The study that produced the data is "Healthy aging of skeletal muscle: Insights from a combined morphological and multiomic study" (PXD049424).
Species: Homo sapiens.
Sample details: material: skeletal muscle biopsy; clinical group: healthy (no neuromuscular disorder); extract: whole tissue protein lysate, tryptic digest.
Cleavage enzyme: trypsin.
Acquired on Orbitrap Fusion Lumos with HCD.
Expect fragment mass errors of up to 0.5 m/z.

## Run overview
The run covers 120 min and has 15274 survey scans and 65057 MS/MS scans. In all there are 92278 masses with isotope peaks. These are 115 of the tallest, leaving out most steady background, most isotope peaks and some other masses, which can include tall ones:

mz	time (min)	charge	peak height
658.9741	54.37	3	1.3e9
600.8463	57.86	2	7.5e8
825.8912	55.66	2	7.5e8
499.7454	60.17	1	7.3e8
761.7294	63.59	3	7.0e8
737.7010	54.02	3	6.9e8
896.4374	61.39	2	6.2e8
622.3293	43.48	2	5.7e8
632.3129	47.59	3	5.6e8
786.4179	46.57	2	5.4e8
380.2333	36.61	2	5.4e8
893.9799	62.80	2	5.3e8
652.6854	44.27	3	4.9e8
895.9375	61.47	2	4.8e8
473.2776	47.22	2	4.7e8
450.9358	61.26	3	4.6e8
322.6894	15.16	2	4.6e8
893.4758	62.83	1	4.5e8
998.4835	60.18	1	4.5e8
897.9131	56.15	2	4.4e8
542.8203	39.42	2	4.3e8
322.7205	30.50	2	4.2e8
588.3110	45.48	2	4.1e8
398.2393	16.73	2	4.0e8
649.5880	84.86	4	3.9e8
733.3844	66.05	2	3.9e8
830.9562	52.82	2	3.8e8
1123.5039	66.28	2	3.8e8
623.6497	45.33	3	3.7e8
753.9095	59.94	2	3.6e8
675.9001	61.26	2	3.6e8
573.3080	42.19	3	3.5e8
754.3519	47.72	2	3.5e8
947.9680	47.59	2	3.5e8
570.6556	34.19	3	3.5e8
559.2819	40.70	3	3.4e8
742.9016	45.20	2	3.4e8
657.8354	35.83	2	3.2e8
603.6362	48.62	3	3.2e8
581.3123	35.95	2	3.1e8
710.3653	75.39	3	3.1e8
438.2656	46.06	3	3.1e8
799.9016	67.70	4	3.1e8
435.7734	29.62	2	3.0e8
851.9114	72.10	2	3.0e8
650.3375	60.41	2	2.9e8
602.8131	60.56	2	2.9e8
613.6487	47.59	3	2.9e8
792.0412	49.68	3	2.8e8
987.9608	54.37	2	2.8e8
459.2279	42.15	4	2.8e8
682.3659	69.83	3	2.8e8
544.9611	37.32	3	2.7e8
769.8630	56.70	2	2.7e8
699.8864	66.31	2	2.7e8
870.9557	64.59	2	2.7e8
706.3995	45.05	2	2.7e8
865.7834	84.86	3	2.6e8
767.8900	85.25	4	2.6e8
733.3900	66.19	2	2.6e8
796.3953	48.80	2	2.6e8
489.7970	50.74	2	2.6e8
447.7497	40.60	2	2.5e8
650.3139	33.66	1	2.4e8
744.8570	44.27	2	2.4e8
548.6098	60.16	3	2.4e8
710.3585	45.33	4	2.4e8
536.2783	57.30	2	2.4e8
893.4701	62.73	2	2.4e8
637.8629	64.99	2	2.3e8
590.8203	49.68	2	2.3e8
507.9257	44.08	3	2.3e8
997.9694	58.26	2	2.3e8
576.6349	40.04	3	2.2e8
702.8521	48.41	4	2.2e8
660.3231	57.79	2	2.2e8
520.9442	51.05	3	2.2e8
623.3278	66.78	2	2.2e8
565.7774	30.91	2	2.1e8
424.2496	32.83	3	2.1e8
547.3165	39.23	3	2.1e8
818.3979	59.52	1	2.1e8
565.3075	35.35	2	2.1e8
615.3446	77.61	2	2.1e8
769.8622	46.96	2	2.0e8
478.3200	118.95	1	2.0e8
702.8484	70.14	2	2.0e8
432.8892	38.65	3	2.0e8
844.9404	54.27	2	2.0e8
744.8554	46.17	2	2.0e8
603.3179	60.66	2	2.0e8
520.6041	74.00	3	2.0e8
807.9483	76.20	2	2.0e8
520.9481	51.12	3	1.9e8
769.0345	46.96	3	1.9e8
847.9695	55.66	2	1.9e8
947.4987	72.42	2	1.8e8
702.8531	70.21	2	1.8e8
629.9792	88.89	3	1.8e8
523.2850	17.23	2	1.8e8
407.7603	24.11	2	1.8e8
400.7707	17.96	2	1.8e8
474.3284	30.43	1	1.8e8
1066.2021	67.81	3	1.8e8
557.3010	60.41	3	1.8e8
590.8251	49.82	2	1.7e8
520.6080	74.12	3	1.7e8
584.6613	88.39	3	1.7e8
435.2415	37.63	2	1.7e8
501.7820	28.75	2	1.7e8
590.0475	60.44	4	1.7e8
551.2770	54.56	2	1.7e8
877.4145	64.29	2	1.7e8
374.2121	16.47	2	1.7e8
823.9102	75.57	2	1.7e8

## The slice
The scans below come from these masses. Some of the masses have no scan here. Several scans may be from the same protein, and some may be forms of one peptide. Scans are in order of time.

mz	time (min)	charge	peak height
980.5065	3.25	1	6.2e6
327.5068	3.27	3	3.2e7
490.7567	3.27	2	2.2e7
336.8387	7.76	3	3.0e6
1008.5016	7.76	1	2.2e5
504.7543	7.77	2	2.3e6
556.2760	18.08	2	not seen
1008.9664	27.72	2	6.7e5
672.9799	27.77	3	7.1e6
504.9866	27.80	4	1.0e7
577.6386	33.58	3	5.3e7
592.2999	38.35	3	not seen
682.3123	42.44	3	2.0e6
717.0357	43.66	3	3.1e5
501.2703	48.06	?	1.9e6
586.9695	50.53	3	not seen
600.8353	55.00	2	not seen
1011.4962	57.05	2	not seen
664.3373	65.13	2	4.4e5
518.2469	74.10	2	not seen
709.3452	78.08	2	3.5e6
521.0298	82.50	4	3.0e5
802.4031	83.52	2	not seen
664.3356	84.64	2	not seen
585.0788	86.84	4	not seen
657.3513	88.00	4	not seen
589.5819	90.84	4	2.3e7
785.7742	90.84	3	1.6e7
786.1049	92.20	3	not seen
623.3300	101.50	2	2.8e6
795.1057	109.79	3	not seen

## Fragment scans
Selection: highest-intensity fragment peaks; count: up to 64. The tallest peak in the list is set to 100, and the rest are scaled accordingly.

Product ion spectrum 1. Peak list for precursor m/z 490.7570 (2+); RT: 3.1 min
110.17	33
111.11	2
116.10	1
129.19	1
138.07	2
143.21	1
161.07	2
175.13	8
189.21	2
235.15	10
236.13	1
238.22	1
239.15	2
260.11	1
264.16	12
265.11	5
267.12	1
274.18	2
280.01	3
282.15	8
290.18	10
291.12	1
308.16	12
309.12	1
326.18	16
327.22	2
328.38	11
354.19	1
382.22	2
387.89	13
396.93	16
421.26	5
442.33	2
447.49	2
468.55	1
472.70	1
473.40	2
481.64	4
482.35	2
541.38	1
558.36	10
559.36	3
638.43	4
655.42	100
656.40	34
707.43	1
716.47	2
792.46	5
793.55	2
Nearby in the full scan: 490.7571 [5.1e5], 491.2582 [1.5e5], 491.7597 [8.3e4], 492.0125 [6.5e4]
Top candidate: STHPHFVR
Confidence in the match: firm
Source protein: Myosin-2 (MYH2, Q9UKX2) (or a close relative)
What each peak is:
imm(H): 110.17
y1: 175.13
b3-H2O: 308.16
b3: 326.18
y5++: 328.38
y6++: 396.93
y3: 421.26
parent-H2O++: 481.64
y4: 558.36
y4 iso1: 559.36
y5-NH3: 638.43
y5: 655.42
y5 iso1: 656.40
y6: 792.46
y6 iso1: 793.55

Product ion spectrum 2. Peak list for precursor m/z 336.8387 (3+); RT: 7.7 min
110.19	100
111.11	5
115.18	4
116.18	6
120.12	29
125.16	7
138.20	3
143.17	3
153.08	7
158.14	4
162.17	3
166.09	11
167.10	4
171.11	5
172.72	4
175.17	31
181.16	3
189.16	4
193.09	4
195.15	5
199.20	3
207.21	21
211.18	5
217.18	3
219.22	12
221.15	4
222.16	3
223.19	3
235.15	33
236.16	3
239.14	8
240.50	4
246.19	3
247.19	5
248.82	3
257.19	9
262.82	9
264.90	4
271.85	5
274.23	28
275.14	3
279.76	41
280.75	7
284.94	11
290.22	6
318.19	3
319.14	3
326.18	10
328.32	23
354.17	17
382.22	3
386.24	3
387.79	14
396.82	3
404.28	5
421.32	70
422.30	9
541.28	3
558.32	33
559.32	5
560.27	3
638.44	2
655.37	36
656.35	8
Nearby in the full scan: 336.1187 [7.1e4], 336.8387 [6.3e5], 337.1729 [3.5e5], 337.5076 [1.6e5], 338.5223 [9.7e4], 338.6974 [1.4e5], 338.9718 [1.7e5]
Compared with scan 1, this peptide measures about 27.99 Da heavier. Recurring here: scan 1's y1, y3, y4, y5, y5++ and y6++. Shifted by that mass: scan 1's b3 to 354.17.
Top candidate: [Formyl]-STHPHFVR
Confidence in the match: good
Source protein: Myosin-2 (MYH2, Q9UKX2) (or a close relative)
What each peak is:
imm(H): 110.19
imm(F): 120.12
y1-NH3: 158.14
y1: 175.17
a2: 189.16
y5+++: 219.22
y2-NH3: 257.19
y2: 274.23
y4++: 279.76
a3: 326.18
y5++: 328.32
b3: 354.17
y6++: 396.82
y3-NH3: 404.28
y3: 421.32
y3 iso1: 422.30
y4: 558.32
y4 iso1: 559.32
y5: 655.37
y5 iso1: 656.35

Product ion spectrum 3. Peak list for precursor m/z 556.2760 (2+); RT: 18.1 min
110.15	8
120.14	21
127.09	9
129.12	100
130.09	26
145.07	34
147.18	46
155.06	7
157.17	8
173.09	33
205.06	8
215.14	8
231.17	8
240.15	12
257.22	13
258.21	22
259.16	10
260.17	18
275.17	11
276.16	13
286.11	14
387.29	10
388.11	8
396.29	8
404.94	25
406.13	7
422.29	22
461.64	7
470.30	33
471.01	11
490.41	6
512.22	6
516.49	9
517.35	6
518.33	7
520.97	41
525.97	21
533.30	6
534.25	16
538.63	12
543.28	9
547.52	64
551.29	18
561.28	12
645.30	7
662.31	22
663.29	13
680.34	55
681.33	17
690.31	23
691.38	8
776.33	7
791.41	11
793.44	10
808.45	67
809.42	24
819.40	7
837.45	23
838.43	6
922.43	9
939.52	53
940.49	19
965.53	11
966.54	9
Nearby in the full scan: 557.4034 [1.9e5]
Top candidate: ATMKEEFQK
Confidence in the match: firm
Source protein: Myosin-2 (MYH2, Q9UKX2) (or a close relative)
What each peak is:
imm(F): 120.14
y1-H2O: 129.12
a2: 145.07
y1: 147.18
b2-H2O: 155.06
b2: 173.09
y2-H2O: 257.22
y2-NH3: 258.21
y2: 275.17
a3: 276.16
b3-H2O: 286.11
y6++: 404.94
y3: 422.29
y7++: 470.30
y8++: 520.97
y4-NH3: 534.25
b5-H2O: 543.28
parent-H2O++: 547.52
y4: 551.29
b5: 561.28
y5-H2O or a6: 662.31
y5: 680.34
y5 iso1: 681.33
b6: 690.31
b6 iso1: 691.38
y6-NH3: 791.41
y6: 808.45
y6 iso1: 809.42
b7-H2O: 819.40
b7: 837.45
b7 iso1: 838.43
y7-NH3: 922.43
y7: 939.52
y7 iso1: 940.49
b8: 965.53

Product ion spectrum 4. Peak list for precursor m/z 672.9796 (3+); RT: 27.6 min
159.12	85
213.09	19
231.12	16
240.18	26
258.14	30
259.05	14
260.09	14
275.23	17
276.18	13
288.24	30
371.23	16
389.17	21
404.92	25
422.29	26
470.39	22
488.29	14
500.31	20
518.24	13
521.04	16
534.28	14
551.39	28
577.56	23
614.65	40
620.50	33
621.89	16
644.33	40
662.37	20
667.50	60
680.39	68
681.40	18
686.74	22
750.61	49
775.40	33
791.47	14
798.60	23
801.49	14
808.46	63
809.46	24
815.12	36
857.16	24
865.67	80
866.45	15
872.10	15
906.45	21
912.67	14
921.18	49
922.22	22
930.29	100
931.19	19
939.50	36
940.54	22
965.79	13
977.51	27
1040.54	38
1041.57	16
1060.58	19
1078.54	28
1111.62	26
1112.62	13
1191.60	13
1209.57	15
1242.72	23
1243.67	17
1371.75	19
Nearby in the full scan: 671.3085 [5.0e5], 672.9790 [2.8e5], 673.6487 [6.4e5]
Relative to scan 3, the neutral mass is about 905.38 Da heavier. Shared peaks include scan 3's y3, y4, y5, y6, y6++, y7, y7++ and y8++. Shifted by that mass: scan 3's b2 to 1078.54 (b10 here).
Top candidate: SAETEKEMATMKEEFQK
Confidence in the match: firm
Source protein: Myosin-2 (MYH2, Q9UKX2) (or a close relative)
What each peak is:
b2: 159.12
y2: 275.23
b3: 288.24
b4-H2O: 371.23
b4: 389.17
y6++: 404.92
y3: 422.29
y7++: 470.39
b5: 518.24
y8++: 521.04
y4-NH3: 534.28
y4: 551.39
y14+++: 577.56
y15+++: 620.50
y10++: 621.89
y16+++: 644.33
y5-H2O: 662.37
y5: 680.39
y5 iso1: 681.40
y11++: 686.74
y12++: 750.61
b7: 775.40
y6-NH3: 791.47
b14++: 798.60
y6: 808.46
y6 iso1: 809.46
y13++: 815.12
y14++: 865.67
b15++: 872.10
b8: 906.45
y15-H2O++: 921.18
y15++: 930.29
y7: 939.50
y7 iso1: 940.54
y16++: 965.79
b9: 977.51
y8: 1040.54
y8 iso1: 1041.57
b10: 1078.54
y9: 1111.62
y9 iso1: 1112.62
b11-H2O: 1191.60
b11: 1209.57
y10: 1242.72
y10 iso1: 1243.67
y11: 1371.75

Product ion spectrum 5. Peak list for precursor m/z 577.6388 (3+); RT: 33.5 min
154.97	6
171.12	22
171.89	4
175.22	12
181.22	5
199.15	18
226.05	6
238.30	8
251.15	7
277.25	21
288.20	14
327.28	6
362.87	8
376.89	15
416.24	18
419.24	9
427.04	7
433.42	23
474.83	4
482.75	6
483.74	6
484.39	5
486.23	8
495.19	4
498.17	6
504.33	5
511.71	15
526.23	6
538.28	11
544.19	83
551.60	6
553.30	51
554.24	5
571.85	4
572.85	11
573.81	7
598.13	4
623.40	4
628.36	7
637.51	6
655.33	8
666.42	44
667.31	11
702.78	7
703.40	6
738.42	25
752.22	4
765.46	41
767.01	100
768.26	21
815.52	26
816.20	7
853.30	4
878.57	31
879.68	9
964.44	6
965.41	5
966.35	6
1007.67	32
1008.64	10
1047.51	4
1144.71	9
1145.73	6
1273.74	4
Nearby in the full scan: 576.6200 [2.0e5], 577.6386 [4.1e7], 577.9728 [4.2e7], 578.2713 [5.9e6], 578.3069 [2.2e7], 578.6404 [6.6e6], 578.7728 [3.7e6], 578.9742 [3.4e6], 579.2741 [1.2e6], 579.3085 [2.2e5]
Top candidate: TPGAMEHELVLHQLR
Confidence in the match: firm
Source protein: Myosin-2 (MYH2, Q9UKX2) (or a close relative)
What each peak is:
a2: 171.12
y1: 175.22
b2: 199.15
y4++: 277.25
y2: 288.20
b4: 327.28
b7++: 362.87
y3: 416.24
b9-H2O++: 474.83
y8++: 504.33
y13+++: 511.71
y14-H2O+++ or y14-NH3+++: 538.28
y14+++: 544.19
y4: 553.30
y4 iso1: 554.24
y9++: 572.85
y10-H2O++: 628.36
y10++: 637.51
y5: 666.42
y5 iso1: 667.31
y12++: 738.42
y6: 765.46
y13++: 767.01
y14++: 815.52
b8: 853.30
y7: 878.57
y7 iso1: 879.68
b9: 966.35
y8: 1007.67
y8 iso1: 1008.64
b10-H2O: 1047.51
y9: 1144.71
y9 iso1: 1145.73
y10: 1273.74

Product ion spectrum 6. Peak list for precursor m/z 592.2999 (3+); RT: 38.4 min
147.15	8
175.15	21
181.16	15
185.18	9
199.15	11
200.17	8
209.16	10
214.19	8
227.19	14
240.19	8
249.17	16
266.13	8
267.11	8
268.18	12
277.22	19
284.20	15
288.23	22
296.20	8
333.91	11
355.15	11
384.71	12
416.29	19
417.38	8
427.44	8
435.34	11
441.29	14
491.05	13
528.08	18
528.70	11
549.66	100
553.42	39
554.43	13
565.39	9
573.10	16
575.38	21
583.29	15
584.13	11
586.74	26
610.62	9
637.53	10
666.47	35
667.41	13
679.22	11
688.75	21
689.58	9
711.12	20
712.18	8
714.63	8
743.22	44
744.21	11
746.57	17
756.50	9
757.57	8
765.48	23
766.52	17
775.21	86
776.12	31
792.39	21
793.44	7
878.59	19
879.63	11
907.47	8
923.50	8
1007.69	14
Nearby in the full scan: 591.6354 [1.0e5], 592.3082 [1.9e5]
Relative to scan 5, the neutral mass is about 43.98 Da heavier. Recurring here: scan 5's y4, y4++, y5, y6, y7, y8, y9++ and y10++. Shifted by that mass, divided by the ion's charge: scan 5's b7++ to 384.71.
Top candidate: [Formyl]-TPGAM[Oxidation]EHELVLHQLR
Confidence in the match: fair
Lower-ranked matches: T[Formyl]PGAM[Oxidation]EHELVLHQLR (speculative)
Source protein: Myosin-2 (MYH2, Q9UKX2) (or a close relative)
What each peak is (first sequence):
y1: 175.15
a2: 199.15
b2-H2O: 209.16
b2: 227.19
b3-H2O: 266.13
y4++: 277.22
b3: 284.20
y2: 288.23
y5++: 333.91
b4: 355.15
b7++: 384.71
y3: 416.29
y14+++: 549.66
y4: 553.42
y4 iso1: 554.43
y9++: 573.10
y10++: 637.53
y5: 666.47
y5 iso1: 667.41
y11++: 711.12
y12++: 746.57
y6: 765.48
y13++: 775.21
y7: 878.59
y7 iso1: 879.63
y8: 1007.69

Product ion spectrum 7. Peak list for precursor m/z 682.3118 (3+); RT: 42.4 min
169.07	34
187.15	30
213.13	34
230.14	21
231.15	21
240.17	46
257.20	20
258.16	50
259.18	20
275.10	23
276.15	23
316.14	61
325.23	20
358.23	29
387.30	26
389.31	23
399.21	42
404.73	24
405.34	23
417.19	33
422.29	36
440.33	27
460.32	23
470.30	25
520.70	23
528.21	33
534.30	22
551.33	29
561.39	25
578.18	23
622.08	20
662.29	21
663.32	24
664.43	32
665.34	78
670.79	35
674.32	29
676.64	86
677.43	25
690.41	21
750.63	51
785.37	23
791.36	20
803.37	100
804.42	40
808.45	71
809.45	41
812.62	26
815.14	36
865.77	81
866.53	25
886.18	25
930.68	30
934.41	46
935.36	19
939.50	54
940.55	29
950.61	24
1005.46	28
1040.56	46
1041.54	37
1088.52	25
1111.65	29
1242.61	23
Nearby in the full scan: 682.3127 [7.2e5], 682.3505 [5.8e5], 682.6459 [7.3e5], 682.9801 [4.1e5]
Compared with scan 4, this peptide measures about 28.00 Da heavier. The peaks in common include scan 4's y8, y8++, y9, y10, y10++, y12++, y13++ and y14++. Shifted by that mass: scan 4's b2 to 187.15, b3 to 316.14, b4 to 417.19, b7 to 803.37, b8 to 934.41.
Top candidate: [Formyl]-SAETEKEMATMKEEFQK
Confidence in the match: fair
Lower-ranked matches: S[Formyl]AETEKEMATMKEEFQK (speculative)
Source protein: Myosin-2 (MYH2, Q9UKX2) (or a close relative)
What each peak is (first sequence):
b2-H2O: 169.07
b2: 187.15
y2-H2O: 257.20
y2: 275.10
b3: 316.14
b4-H2O: 399.21
y6++: 404.73
b4: 417.19
y3: 422.29
y7++: 470.30
y8++: 520.70
b5-H2O: 528.21
y4-NH3: 534.30
y4: 551.33
y10++: 622.08
y5-H2O: 662.29
y5-NH3: 663.32
b6: 674.32
parent-H2O+++: 676.64
y12++: 750.63
b7-H2O: 785.37
y6-NH3: 791.36
b7: 803.37
b7 iso1: 804.42
y6: 808.45
y6 iso1: 809.45
b14++: 812.62
y13++: 815.14
y14++: 865.77
b15++: 886.18
b8: 934.41
b8 iso1: 935.36
y7: 939.50
y7 iso1: 940.55
b9: 1005.46
y8: 1040.56
y8 iso1: 1041.54
b10-H2O: 1088.52
y9: 1111.65
y10: 1242.61

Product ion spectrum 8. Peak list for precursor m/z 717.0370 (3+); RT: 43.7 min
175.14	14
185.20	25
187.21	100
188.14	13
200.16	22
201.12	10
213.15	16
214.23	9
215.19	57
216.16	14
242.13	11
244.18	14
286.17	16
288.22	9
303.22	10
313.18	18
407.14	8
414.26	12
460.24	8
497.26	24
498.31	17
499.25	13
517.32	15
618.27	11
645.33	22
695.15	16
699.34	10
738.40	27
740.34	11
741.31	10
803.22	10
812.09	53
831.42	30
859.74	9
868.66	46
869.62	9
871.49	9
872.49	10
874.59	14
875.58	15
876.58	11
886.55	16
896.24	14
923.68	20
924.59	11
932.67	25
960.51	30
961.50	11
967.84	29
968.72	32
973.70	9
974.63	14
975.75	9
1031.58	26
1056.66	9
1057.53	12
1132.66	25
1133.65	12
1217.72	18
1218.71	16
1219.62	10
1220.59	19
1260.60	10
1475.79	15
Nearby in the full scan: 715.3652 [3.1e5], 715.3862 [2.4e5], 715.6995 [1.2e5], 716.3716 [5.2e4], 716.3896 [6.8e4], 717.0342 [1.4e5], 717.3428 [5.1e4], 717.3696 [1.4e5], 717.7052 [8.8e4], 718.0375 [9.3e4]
Top candidate: TLAQLFSGAQTAEGEGAGGGAKK
Confidence in the match: firm
Source protein: Myosin-2 (MYH2, Q9UKX2)
What each peak is:
a2: 187.21
b2: 215.19
b3: 286.17
b4: 414.26
y5: 460.24
y6: 517.32
y8: 645.33
y16++: 695.15
y17++: 738.40
y18++: 812.09
y10: 831.42
y19++: 868.66
b9-H2O: 871.49
b9-NH3: 872.49
y20-H2O++: 923.68
y20++: 932.67
y11: 960.51
y11 iso1: 961.50
y12: 1031.58
y13: 1132.66
y13 iso1: 1133.65
y14: 1260.60
y17: 1475.79

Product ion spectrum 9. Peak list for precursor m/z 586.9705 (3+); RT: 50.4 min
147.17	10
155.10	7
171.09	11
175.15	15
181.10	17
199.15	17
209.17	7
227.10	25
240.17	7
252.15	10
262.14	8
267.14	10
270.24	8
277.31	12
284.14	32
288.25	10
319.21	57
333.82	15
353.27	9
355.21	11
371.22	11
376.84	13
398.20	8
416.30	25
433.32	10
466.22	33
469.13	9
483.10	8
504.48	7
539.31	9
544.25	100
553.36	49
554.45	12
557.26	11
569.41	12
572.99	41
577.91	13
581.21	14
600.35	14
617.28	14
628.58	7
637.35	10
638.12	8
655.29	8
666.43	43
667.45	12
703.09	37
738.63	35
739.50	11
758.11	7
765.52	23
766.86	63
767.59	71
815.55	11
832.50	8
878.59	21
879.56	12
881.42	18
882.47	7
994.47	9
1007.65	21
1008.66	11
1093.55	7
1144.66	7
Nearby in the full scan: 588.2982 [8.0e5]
Compared with scan 5, this peptide measures about 28.00 Da heavier. Shared peaks include scan 5's y8++, y9, y9++, y10++, y12++, y13++, y14++ and y14+++. Moved by the same mass, divided by the ion's charge: that scan's b2 to 227.10, b4 to 355.21, b7++ to 376.84, b8 to 881.42, b9 to 994.47.
Top candidate: [Formyl]-TPGAMEHELVLHQLR
Confidence in the match: fair
Lower-ranked matches: T[Formyl]PGAMEHELVLHQLR (speculative)
Source protein: Myosin-2 (MYH2, Q9UKX2) (or a close relative)
What each peak is (first sequence):
y1: 175.15
a2: 199.15
b2-H2O: 209.17
b2: 227.10
y2-H2O: 270.24
y4++: 277.31
b3: 284.14
y2: 288.25
y5++: 333.82
b4: 355.21
b7++: 376.84
y3-H2O: 398.20
y3: 416.30
y8++: 504.48
y14+++: 544.25
y4: 553.36
y4 iso1: 554.45
y9++: 572.99
parent-H2O+++: 581.21
y10-H2O++: 628.58
y10++: 637.35
y5: 666.43
y5 iso1: 667.45
y11++: 703.09
y12++: 738.63
y13-H2O++: 758.11
y6: 765.52
y13++: 766.86
y14++: 815.55
y7: 878.59
y7 iso1: 879.56
b8: 881.42
b8 iso1: 882.47
b9: 994.47
y8: 1007.65
y8 iso1: 1008.66
b10: 1093.55
y9: 1144.66

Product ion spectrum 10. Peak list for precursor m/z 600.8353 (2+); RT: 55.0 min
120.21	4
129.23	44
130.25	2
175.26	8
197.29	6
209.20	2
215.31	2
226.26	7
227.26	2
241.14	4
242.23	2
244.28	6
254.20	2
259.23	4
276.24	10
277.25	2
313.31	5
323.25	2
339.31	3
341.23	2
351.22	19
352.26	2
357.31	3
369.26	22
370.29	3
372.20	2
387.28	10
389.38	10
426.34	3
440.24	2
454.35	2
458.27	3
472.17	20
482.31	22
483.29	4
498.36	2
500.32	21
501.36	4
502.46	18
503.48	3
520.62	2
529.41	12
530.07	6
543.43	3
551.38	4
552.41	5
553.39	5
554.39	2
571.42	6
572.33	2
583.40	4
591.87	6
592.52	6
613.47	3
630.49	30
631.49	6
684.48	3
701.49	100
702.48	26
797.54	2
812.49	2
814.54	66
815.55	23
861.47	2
Top candidate: [Formyl]-DDKLAQLITR
Confidence in the match: fair
Source protein: Myosin-2 (MYH2, Q9UKX2), if the peptide is right
What each peak is:
y1: 175.26
b2-H2O: 241.14
y2: 276.24
y6++: 351.22
b3-H2O: 369.26
b3: 387.28
y3: 389.38
y8++: 472.17
b4-H2O: 482.31
b4: 500.32
b4 iso1: 501.36
y4: 502.46
y4 iso1: 503.48
y9++: 529.41
b5: 571.42
b5 iso1: 572.33
y5-NH3: 613.47
y5: 630.49
y5 iso1: 631.49
y6-NH3: 684.48
y6: 701.49
y6 iso1: 702.48
y7-NH3: 797.54
b7: 812.49
y7: 814.54
y7 iso1: 815.55

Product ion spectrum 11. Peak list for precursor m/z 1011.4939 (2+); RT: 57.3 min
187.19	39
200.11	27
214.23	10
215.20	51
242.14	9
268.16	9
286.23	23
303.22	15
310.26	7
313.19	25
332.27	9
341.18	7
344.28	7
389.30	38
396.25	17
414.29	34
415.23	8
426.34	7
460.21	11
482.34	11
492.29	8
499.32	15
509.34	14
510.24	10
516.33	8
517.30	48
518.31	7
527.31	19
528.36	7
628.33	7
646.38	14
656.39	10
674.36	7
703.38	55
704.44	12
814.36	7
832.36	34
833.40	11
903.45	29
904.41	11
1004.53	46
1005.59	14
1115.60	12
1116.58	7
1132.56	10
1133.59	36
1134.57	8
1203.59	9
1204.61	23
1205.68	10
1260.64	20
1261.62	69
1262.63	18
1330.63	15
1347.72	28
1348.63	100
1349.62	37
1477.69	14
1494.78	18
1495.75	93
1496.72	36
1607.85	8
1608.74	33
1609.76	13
Compared with scan 8, this peptide measures about 127.12 Da lighter. The peaks in common include that scan's b2, b3 and b4. Shifted by that mass: that scan's y14 to 1133.59 (y13 here), y17 to 1348.63 (y16 here).
Top candidate: TLAQLFSGAQ[Deamidated]TAEGEGAGGGAK
Confidence in the match: good
Source protein: Myosin-2 (MYH2, Q9UKX2)
What each peak is:
a2: 187.19
y2-H2O: 200.11
b2: 215.20
b3-H2O: 268.16
b3: 286.23
y4: 332.27
y5: 389.30
b4-H2O: 396.25
b4: 414.29
b4 iso1: 415.23
y6: 460.21
y7-H2O or a5: 499.32
b5-H2O: 509.34
y7: 517.30
y7 iso1: 518.31
b5: 527.31
b5 iso1: 528.36
y8-H2O: 628.33
y8: 646.38
b6-H2O: 656.39
b6: 674.36
y9: 703.38
y9 iso1: 704.44
y10-H2O: 814.36
y10: 832.36
y10 iso1: 833.40
y11: 903.45
y11 iso1: 904.41
y12: 1004.53
y12 iso1: 1005.59
y13-H2O: 1115.60
y13: 1133.59
y13 iso1: 1134.57
y14: 1204.61
y14 iso1: 1205.68
y15: 1261.62
y15 iso1: 1262.63
y16-H2O: 1330.63
y16: 1348.63
y16 iso1: 1349.62
y17-H2O: 1477.69
y17: 1495.75
y17 iso1: 1496.72
y18: 1608.74
y18 iso1: 1609.76

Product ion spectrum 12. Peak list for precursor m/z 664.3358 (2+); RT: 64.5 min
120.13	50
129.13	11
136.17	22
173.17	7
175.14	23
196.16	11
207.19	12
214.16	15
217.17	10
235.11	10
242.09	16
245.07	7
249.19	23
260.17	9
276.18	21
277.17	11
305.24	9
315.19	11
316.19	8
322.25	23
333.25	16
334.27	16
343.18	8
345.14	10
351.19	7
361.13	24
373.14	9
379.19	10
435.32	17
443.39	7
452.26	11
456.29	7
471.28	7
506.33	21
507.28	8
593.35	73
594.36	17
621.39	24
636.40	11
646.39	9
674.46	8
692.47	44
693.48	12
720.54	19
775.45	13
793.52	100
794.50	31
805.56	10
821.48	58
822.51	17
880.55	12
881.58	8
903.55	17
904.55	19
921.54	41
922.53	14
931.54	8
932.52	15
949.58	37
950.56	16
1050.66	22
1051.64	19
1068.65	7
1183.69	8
Top candidate: none found

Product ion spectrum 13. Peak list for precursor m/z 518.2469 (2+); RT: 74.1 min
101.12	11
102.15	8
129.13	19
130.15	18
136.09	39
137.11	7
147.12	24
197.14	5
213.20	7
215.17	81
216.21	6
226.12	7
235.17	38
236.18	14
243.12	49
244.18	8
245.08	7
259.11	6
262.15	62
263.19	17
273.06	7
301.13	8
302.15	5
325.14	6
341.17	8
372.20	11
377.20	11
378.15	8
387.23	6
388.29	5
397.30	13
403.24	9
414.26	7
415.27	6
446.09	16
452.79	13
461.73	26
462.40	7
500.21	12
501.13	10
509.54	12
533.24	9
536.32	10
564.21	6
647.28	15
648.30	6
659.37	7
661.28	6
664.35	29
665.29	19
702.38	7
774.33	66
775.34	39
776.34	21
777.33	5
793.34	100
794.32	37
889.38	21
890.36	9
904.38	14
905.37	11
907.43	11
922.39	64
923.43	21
Top candidate: LEEMRDDK
Confidence in the match: good
Source protein: Myosin-2 (MYH2, Q9UKX2)
What each peak is:
y1-H2O: 129.13
y1: 147.12
a2: 215.17
b2-NH3: 226.12
b2: 243.12
y2: 262.15
b3: 372.20
y3: 377.20
y6++: 397.30
y7++: 461.73
y4: 533.24
y5-NH3: 647.28
y5-NH3 iso1: 648.30
b5: 659.37
y5: 664.35
b6: 774.33
b6 iso1: 775.34
y6: 793.34
y6 iso1: 794.32
b7: 889.38
b7 iso1: 890.36
y7-H2O: 904.38
y7: 922.39
y7 iso1: 923.43

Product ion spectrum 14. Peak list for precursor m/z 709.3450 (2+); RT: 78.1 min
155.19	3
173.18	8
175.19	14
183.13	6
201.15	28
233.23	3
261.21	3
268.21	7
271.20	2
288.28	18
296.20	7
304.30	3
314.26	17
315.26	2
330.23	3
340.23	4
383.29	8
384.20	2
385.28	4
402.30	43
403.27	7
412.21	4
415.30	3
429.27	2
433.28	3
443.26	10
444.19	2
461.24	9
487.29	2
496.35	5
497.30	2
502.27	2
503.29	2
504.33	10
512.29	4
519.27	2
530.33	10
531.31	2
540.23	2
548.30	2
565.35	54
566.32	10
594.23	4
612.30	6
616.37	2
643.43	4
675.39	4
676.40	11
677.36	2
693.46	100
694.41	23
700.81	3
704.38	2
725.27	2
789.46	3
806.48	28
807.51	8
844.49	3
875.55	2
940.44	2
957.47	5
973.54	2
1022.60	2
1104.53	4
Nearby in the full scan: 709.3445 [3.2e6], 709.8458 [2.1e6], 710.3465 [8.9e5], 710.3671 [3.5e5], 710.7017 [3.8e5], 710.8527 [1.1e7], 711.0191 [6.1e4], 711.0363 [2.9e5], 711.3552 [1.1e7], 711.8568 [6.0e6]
Top candidate: EAIFC[Trioxidation]IQYNIR
Confidence in the match: good
Source protein: Myosin-2 (MYH2, Q9UKX2)
What each peak is:
a2: 173.18
y1: 175.19
b2-H2O: 183.13
b2: 201.15
y2-NH3: 271.20
y2: 288.28
b3-H2O: 296.20
b3: 314.26
y3-NH3: 385.28
y3: 402.30
y3 iso1: 403.27
a4: 433.28
b4-H2O: 443.26
b4-H2O iso1: 444.19
b4: 461.24
y4-NH3: 548.30
y4: 565.35
y4 iso1: 566.32
b5-H2O: 594.23
b5: 612.30
y5-H2O: 675.39
y5-NH3: 676.40
y5-NH3 iso1: 677.36
y5: 693.46
y5 iso1: 694.41
y6-NH3: 789.46
y6: 806.48
y6 iso1: 807.51
y7-NH3: 940.44
y7: 957.47
y8: 1104.53

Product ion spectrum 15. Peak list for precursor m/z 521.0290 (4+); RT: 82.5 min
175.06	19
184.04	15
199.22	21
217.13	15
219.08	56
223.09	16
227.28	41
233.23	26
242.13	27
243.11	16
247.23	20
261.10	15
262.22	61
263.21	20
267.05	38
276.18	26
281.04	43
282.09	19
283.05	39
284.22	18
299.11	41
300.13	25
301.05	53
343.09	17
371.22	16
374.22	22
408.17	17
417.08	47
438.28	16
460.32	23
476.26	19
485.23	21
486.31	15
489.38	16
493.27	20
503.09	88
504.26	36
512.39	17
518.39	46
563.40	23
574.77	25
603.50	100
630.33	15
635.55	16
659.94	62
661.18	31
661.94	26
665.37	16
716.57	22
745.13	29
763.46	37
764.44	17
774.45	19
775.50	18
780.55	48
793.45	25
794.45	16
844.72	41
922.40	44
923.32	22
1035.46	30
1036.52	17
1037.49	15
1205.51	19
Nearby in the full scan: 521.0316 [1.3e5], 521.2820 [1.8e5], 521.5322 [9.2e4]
Relative to scan 13, the neutral mass is about 1045.61 Da heavier. The peaks in common include that scan's y2, y6 and y7.
Top candidate: VFFKAGLLGLLEEMRDDK
Confidence in the match: good
Source protein: Myosin-2 (MYH2, Q9UKX2)
What each peak is:
a2: 219.08
b2: 247.23
y2: 262.22
y4++: 267.05
y8++: 518.39
y9++: 574.77
y10++: 603.50
y11++: 659.94
y12++: 716.57
y13++: 745.13
b7: 763.46
b7 iso1: 764.44
y14++: 780.55
y6: 793.45
y6 iso1: 794.45
y15++: 844.72
y7: 922.40
y7 iso1: 923.32
y8: 1035.46
y8 iso1: 1036.52
y10: 1205.51

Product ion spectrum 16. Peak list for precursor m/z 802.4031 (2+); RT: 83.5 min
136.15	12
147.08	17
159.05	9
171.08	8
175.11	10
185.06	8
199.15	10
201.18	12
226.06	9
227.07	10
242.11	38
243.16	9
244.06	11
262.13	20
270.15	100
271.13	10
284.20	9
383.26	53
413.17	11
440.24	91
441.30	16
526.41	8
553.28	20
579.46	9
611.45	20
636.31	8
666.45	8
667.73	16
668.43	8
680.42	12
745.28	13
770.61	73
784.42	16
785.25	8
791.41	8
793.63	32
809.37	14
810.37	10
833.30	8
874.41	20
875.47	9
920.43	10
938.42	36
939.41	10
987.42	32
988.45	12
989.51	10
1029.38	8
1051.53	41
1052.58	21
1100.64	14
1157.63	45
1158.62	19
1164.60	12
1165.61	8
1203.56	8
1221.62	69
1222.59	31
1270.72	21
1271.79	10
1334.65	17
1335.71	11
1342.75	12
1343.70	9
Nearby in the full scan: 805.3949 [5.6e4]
Compared with scan 13, the neutral mass is about 568.31 Da heavier. Recurring here: scan 13's y1 and y2. Shifted by that mass: scan 13's b6 to 1342.75 (b12 here).
Top candidate: [Formyl]-AGLLGLLEEM[Oxidation]RDDK
Confidence in the match: good
Source protein: Myosin-2 (MYH2, Q9UKX2)
What each peak is:
y1: 147.08
a3: 242.11
y2: 262.13
b3: 270.15
b4: 383.26
b5: 440.24
b5 iso1: 441.30
y8++: 526.41
b6: 553.28
y10++: 611.45
b7: 666.45
y5: 680.42
y6-H2O: 791.41
parent-H2O++: 793.63
y6: 809.37
y6 iso1: 810.37
y7-H2O: 920.43
y7: 938.42
y7 iso1: 939.41
y8: 1051.53
y8 iso1: 1052.58
y9: 1164.60
y9 iso1: 1165.61
y10-H2O: 1203.56
y10: 1221.62
y10 iso1: 1222.59
y11: 1334.65
y11 iso1: 1335.71
b12: 1342.75
b12 iso1: 1343.70

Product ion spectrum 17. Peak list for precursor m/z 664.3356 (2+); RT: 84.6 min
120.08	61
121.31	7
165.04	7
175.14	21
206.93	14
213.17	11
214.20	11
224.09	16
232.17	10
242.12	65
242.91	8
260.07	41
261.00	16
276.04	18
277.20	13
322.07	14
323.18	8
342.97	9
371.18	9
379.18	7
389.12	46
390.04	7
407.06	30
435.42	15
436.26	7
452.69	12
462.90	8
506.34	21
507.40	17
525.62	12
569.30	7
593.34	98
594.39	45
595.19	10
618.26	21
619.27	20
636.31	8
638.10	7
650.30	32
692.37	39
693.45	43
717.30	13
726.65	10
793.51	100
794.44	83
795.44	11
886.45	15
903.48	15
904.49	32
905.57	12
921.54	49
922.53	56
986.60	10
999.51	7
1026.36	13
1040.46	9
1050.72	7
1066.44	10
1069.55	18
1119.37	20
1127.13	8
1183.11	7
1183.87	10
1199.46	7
Top candidate: [Formyl]-GSSFQTVSALFR
Confidence in the match: good
Source protein: Myosin-2 (MYH2, Q9UKX2) (or a close relative)
What each peak is:
imm(F): 120.08
y1: 175.14
a3: 232.17
b3-H2O: 242.12
b3: 260.07
y2: 322.07
a4: 379.18
b4-H2O: 389.12
b4-H2O iso1: 390.04
b4: 407.06
y3: 435.42
y4: 506.34
y10-H2O++: 569.30
y5: 593.34
y5 iso1: 594.39
b6-H2O: 618.26
b6: 636.31
y6: 692.37
b7-H2O: 717.30
y7: 793.51
y8-H2O: 903.48
y8-NH3: 904.49
y8-NH3 iso1: 905.57
y8: 921.54
y9-H2O: 1050.72

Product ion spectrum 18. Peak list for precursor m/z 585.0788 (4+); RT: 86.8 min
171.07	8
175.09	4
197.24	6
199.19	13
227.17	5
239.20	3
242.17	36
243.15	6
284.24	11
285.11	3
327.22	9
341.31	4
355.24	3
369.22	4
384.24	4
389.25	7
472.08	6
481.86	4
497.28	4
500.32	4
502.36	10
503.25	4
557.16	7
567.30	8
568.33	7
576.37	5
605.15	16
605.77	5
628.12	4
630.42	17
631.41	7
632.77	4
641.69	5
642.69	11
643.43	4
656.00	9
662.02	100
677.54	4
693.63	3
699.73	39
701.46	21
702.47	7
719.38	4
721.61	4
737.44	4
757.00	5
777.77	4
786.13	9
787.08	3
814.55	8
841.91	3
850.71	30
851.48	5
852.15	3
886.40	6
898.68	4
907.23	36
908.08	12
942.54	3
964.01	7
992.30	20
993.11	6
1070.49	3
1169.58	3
Top candidate: AGLLGLLEEMRD[Dehydrated]DKLAQLITR
Confidence in the match: tentative
Lower-ranked matches: AGLLGLLEEMRDD[Dehydrated]KLAQLITR (tentative)
Source protein: Myosin-2 (MYH2, Q9UKX2)
What each peak is (first sequence):
y1: 175.09
b3: 242.17
a4: 327.22
b4: 355.24
y3: 389.25
y4: 502.36
y4 iso1: 503.25
y15+++: 605.15
y5: 630.42
y5 iso1: 631.41
y16+++: 642.69
y11++: 656.00
y17+++: 662.02
y18+++: 699.73
y6: 701.46
y6 iso1: 702.47
y12++: 721.61
y13++: 786.13
y7: 814.55
y14++: 850.71
y15++: 907.23
y8: 942.54
y17++: 992.30

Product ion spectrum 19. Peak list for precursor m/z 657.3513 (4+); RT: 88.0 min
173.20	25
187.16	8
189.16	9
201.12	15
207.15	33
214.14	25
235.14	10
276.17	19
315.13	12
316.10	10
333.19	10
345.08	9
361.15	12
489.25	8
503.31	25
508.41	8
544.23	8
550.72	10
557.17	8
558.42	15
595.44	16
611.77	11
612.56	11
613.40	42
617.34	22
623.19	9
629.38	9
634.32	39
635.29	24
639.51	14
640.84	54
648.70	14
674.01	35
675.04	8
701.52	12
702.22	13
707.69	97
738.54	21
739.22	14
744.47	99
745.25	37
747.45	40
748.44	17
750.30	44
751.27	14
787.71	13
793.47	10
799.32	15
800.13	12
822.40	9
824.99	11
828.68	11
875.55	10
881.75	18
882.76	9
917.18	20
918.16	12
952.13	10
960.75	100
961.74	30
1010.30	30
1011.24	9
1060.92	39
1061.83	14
Top candidate: GSSFQTVSALFRENLNKLMTNLR
Confidence in the match: firm
Source protein: Myosin-2 (MYH2, Q9UKX2) (or a close relative)
What each peak is:
b3-H2O: 214.14
b4-H2O: 361.15
b5-H2O: 489.25
y4: 503.31
y5-NH3: 617.34
y5: 634.32
y16+++: 640.84
y18+++: 707.69
y6: 747.45
y6 iso1: 748.44
y19+++: 750.30
y20+++: 799.32
y13++: 824.99
y7: 875.55
y14++: 881.75
y15++: 917.18
y16++: 960.75
y17++: 1010.30
y18++: 1060.92

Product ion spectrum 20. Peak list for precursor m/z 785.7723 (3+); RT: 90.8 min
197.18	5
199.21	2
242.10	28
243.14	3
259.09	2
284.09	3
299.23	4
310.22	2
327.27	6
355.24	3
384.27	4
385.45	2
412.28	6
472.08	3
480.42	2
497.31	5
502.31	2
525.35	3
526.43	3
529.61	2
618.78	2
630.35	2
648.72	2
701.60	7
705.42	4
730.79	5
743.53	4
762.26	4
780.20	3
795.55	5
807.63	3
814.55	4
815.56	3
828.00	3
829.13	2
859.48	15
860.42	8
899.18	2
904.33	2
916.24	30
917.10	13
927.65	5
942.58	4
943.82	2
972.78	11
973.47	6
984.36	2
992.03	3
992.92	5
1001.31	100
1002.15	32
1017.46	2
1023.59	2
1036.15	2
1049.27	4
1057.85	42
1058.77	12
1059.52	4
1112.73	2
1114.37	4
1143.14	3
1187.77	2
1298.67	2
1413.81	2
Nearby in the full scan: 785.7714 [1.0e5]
Top candidate: AGLLGLLEEMRDDKLAQLITR
Confidence in the match: firm
Source protein: Myosin-2 (MYH2, Q9UKX2)
What each peak is:
b3: 242.10
a4: 327.27
b4: 355.24
b5: 412.28
y8++: 472.08
y4: 502.31
b6: 525.35
y6: 701.60
y12++: 730.79
y7: 814.55
y7 iso1: 815.56
b15++: 828.00
y14++: 859.48
y15++: 916.24
b17++: 927.65
y8: 942.58
y16++: 972.78
y17++: 1001.31
y18++ or y9: 1057.85
y19++: 1114.37
b12: 1298.67
b13: 1413.81

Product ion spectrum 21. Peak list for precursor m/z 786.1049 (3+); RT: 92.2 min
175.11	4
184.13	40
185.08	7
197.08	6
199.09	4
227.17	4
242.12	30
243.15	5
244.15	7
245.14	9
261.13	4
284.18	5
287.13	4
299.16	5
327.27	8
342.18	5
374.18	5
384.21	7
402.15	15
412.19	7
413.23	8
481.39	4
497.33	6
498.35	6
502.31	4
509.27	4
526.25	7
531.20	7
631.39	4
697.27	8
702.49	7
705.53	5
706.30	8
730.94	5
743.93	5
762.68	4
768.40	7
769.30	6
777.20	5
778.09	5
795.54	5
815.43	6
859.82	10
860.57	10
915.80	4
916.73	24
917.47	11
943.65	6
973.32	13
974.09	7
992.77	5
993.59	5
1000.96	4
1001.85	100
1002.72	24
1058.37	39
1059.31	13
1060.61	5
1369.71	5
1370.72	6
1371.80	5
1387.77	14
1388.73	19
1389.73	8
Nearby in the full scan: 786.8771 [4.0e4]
Against scan 20, this peptide measures about 1.00 Da heavier. Recurring here: scan 20's b3, b5, y4, y12++, y14++ and y15++.
Top candidate: AGLLGLLEEMRDDKLAQ[Deamidated]LITR
Confidence in the match: firm
Source protein: Myosin-2 (MYH2, Q9UKX2)
What each peak is:
y1: 175.11
b3: 242.12
a4: 327.27
b5: 412.19
y4: 502.31
y5: 631.39
y6: 702.49
y12++: 730.94
y13++: 795.54
y7: 815.43
y14++: 859.82
y15++: 916.73
y8: 943.65
y16++: 973.32
y17++: 1001.85
y18++ or y9: 1058.37

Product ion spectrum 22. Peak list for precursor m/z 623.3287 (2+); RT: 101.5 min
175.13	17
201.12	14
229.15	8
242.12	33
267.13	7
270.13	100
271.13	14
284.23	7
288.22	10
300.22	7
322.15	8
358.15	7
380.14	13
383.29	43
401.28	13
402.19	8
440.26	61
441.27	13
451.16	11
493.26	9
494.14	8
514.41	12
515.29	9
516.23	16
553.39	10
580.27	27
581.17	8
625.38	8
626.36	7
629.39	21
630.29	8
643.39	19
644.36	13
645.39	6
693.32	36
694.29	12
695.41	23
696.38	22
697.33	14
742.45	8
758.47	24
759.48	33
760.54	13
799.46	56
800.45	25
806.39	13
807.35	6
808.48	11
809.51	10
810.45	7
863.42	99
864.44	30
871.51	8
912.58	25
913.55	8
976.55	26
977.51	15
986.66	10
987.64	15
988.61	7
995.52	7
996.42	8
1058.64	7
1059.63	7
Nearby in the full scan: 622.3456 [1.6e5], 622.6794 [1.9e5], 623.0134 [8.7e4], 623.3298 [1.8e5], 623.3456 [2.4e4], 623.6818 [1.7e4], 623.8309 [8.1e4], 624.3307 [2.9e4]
Relative to scan 16, the neutral mass is about 358.15 Da lighter. Shared peaks include scan 16's b3, b4, b5 and b6. Shifted by that mass: scan 16's y5 to 322.15 (y2 here), y6 to 451.16 (y3 here), y7 to 580.27 (y4 here), y8 to 693.32 (y5 here), y9 to 806.39 (y6 here).
Top candidate: [Formyl]-AGLLGLLEEM[Oxidation]R
Confidence in the match: good
Source protein: Myosin-2 (MYH2, Q9UKX2) (or a close relative)
What each peak is:
y1: 175.13
a3: 242.12
b3: 270.13
y2: 322.15
b4: 383.29
b5: 440.26
b5 iso1: 441.27
y3: 451.16
b6: 553.39
y4: 580.27
y4 iso1: 581.17
y5: 693.32
y5 iso1: 694.29
y6: 806.39
y6 iso1: 807.35
y7: 863.42
y7 iso1: 864.44
y8: 976.55
y8 iso1: 977.51

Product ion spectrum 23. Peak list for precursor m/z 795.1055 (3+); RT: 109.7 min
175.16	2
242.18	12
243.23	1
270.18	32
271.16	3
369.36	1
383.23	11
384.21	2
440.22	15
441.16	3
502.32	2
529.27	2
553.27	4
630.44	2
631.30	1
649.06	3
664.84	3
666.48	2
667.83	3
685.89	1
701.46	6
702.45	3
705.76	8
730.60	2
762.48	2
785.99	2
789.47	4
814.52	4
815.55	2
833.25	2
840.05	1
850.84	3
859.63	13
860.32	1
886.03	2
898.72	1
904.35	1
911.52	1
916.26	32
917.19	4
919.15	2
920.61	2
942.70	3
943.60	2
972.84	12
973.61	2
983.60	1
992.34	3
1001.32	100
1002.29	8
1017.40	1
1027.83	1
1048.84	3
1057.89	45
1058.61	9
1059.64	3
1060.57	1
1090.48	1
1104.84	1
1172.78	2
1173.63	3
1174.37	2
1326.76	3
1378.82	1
Against scan 20, the neutral mass is about 28.00 Da heavier. Shared peaks include scan 20's y6, y7, y8, y12++, y14++, y15++, y16++ and y17++. Shifted by that mass: that scan's b3 to 270.18, b4 to 383.23, b5 to 440.22, b6 to 553.27, b12 to 1326.76.
Top candidate: [Formyl]-AGLLGLLEEMRDDKLAQLITR
Confidence in the match: good
Source protein: Myosin-2 (MYH2, Q9UKX2)
What each peak is:
y1: 175.16
a3: 242.18
b3: 270.18
b4: 383.23
b4 iso1: 384.21
b5: 440.22
b5 iso1: 441.16
y4: 502.32
b6: 553.27
y5: 630.44
y5 iso1: 631.30
y16+++: 649.06
y11++: 664.84
y17+++: 667.83
y6: 701.46
y6 iso1: 702.45
y18+++: 705.76
y12++: 730.60
parent-H2O+++: 789.47
y7: 814.52
y7 iso1: 815.55
y14++: 859.63
y15++: 916.26
y8: 942.70
y8 iso1: 943.60
y16++: 972.84
y17++: 1001.32
y18-H2O++: 1048.84
y18++ or y9: 1057.89
b12: 1326.76

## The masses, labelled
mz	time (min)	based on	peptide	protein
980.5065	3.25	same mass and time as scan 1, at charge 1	STHPHFVR	MYH2 (or a close relative)
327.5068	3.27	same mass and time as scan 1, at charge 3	STHPHFVR	MYH2 (or a close relative)
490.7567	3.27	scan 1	STHPHFVR	MYH2 (or a close relative)
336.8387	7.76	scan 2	[Formyl]-STHPHFVR	MYH2 (or a close relative)
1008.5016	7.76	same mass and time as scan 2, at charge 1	[Formyl]-STHPHFVR	MYH2 (or a close relative)
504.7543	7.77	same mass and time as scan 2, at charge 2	[Formyl]-STHPHFVR	MYH2 (or a close relative)
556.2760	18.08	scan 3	ATMKEEFQK	MYH2 (or a close relative)
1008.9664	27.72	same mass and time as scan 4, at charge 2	SAETEKEMATMKEEFQK	MYH2 (or a close relative)
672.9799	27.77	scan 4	SAETEKEMATMKEEFQK	MYH2 (or a close relative)
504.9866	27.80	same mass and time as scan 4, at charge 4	SAETEKEMATMKEEFQK	MYH2 (or a close relative)
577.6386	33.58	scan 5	TPGAMEHELVLHQLR	MYH2 (or a close relative)
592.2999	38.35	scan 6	[Formyl]-TPGAM[Oxidation]EHELVLHQLR (site uncertain)	MYH2 (or a close relative)
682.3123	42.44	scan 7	[Formyl]-SAETEKEMATMKEEFQK (site uncertain)	MYH2 (or a close relative)
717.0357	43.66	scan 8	TLAQLFSGAQTAEGEGAGGGAKK	MYH2
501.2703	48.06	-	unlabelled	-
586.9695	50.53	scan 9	[Formyl]-TPGAMEHELVLHQLR (site uncertain)	MYH2 (or a close relative)
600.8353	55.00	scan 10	[Formyl]-DDKLAQLITR (uncertain)	MYH2, if the peptide is right
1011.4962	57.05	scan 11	TLAQLFSGAQ[Deamidated]TAEGEGAGGGAK	MYH2
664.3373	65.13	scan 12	unlabelled	-
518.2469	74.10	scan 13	LEEMRDDK	MYH2
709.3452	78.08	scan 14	EAIFC[Trioxidation]IQYNIR	MYH2
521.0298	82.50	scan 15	VFFKAGLLGLLEEMRDDK	MYH2
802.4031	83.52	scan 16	[Formyl]-AGLLGLLEEM[Oxidation]RDDK	MYH2
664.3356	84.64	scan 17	[Formyl]-GSSFQTVSALFR	MYH2 (or a close relative)
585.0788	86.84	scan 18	AGLLGLLEEMRD[Dehydrated]DKLAQLITR (site uncertain)	MYH2
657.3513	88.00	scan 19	GSSFQTVSALFRENLNKLMTNLR	MYH2 (or a close relative)
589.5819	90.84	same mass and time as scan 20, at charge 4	AGLLGLLEEMRDDKLAQLITR	MYH2
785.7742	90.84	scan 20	AGLLGLLEEMRDDKLAQLITR	MYH2
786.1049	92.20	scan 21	AGLLGLLEEMRDDKLAQ[Deamidated]LITR	MYH2
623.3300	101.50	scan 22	[Formyl]-AGLLGLLEEM[Oxidation]R	MYH2 (or a close relative)
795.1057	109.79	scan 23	[Formyl]-AGLLGLLEEMRDDKLAQLITR	MYH2

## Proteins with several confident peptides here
- Scans 1, 2, 3, 4, 5, 6, 7, 8, 9, 11, 13, 14, 15, 16, 17, 18, 19, 20, 21, 22 and 23: 14 peptides of Myosin-2 (MYH2, Q9UKX2). These scans cover residues 619-641, 647-677, 686-700, 769-793, 815-825 and 848-864 of its 1941 residues. 7 of the peptides could also come from a close relative. Scan 10 may belong here too.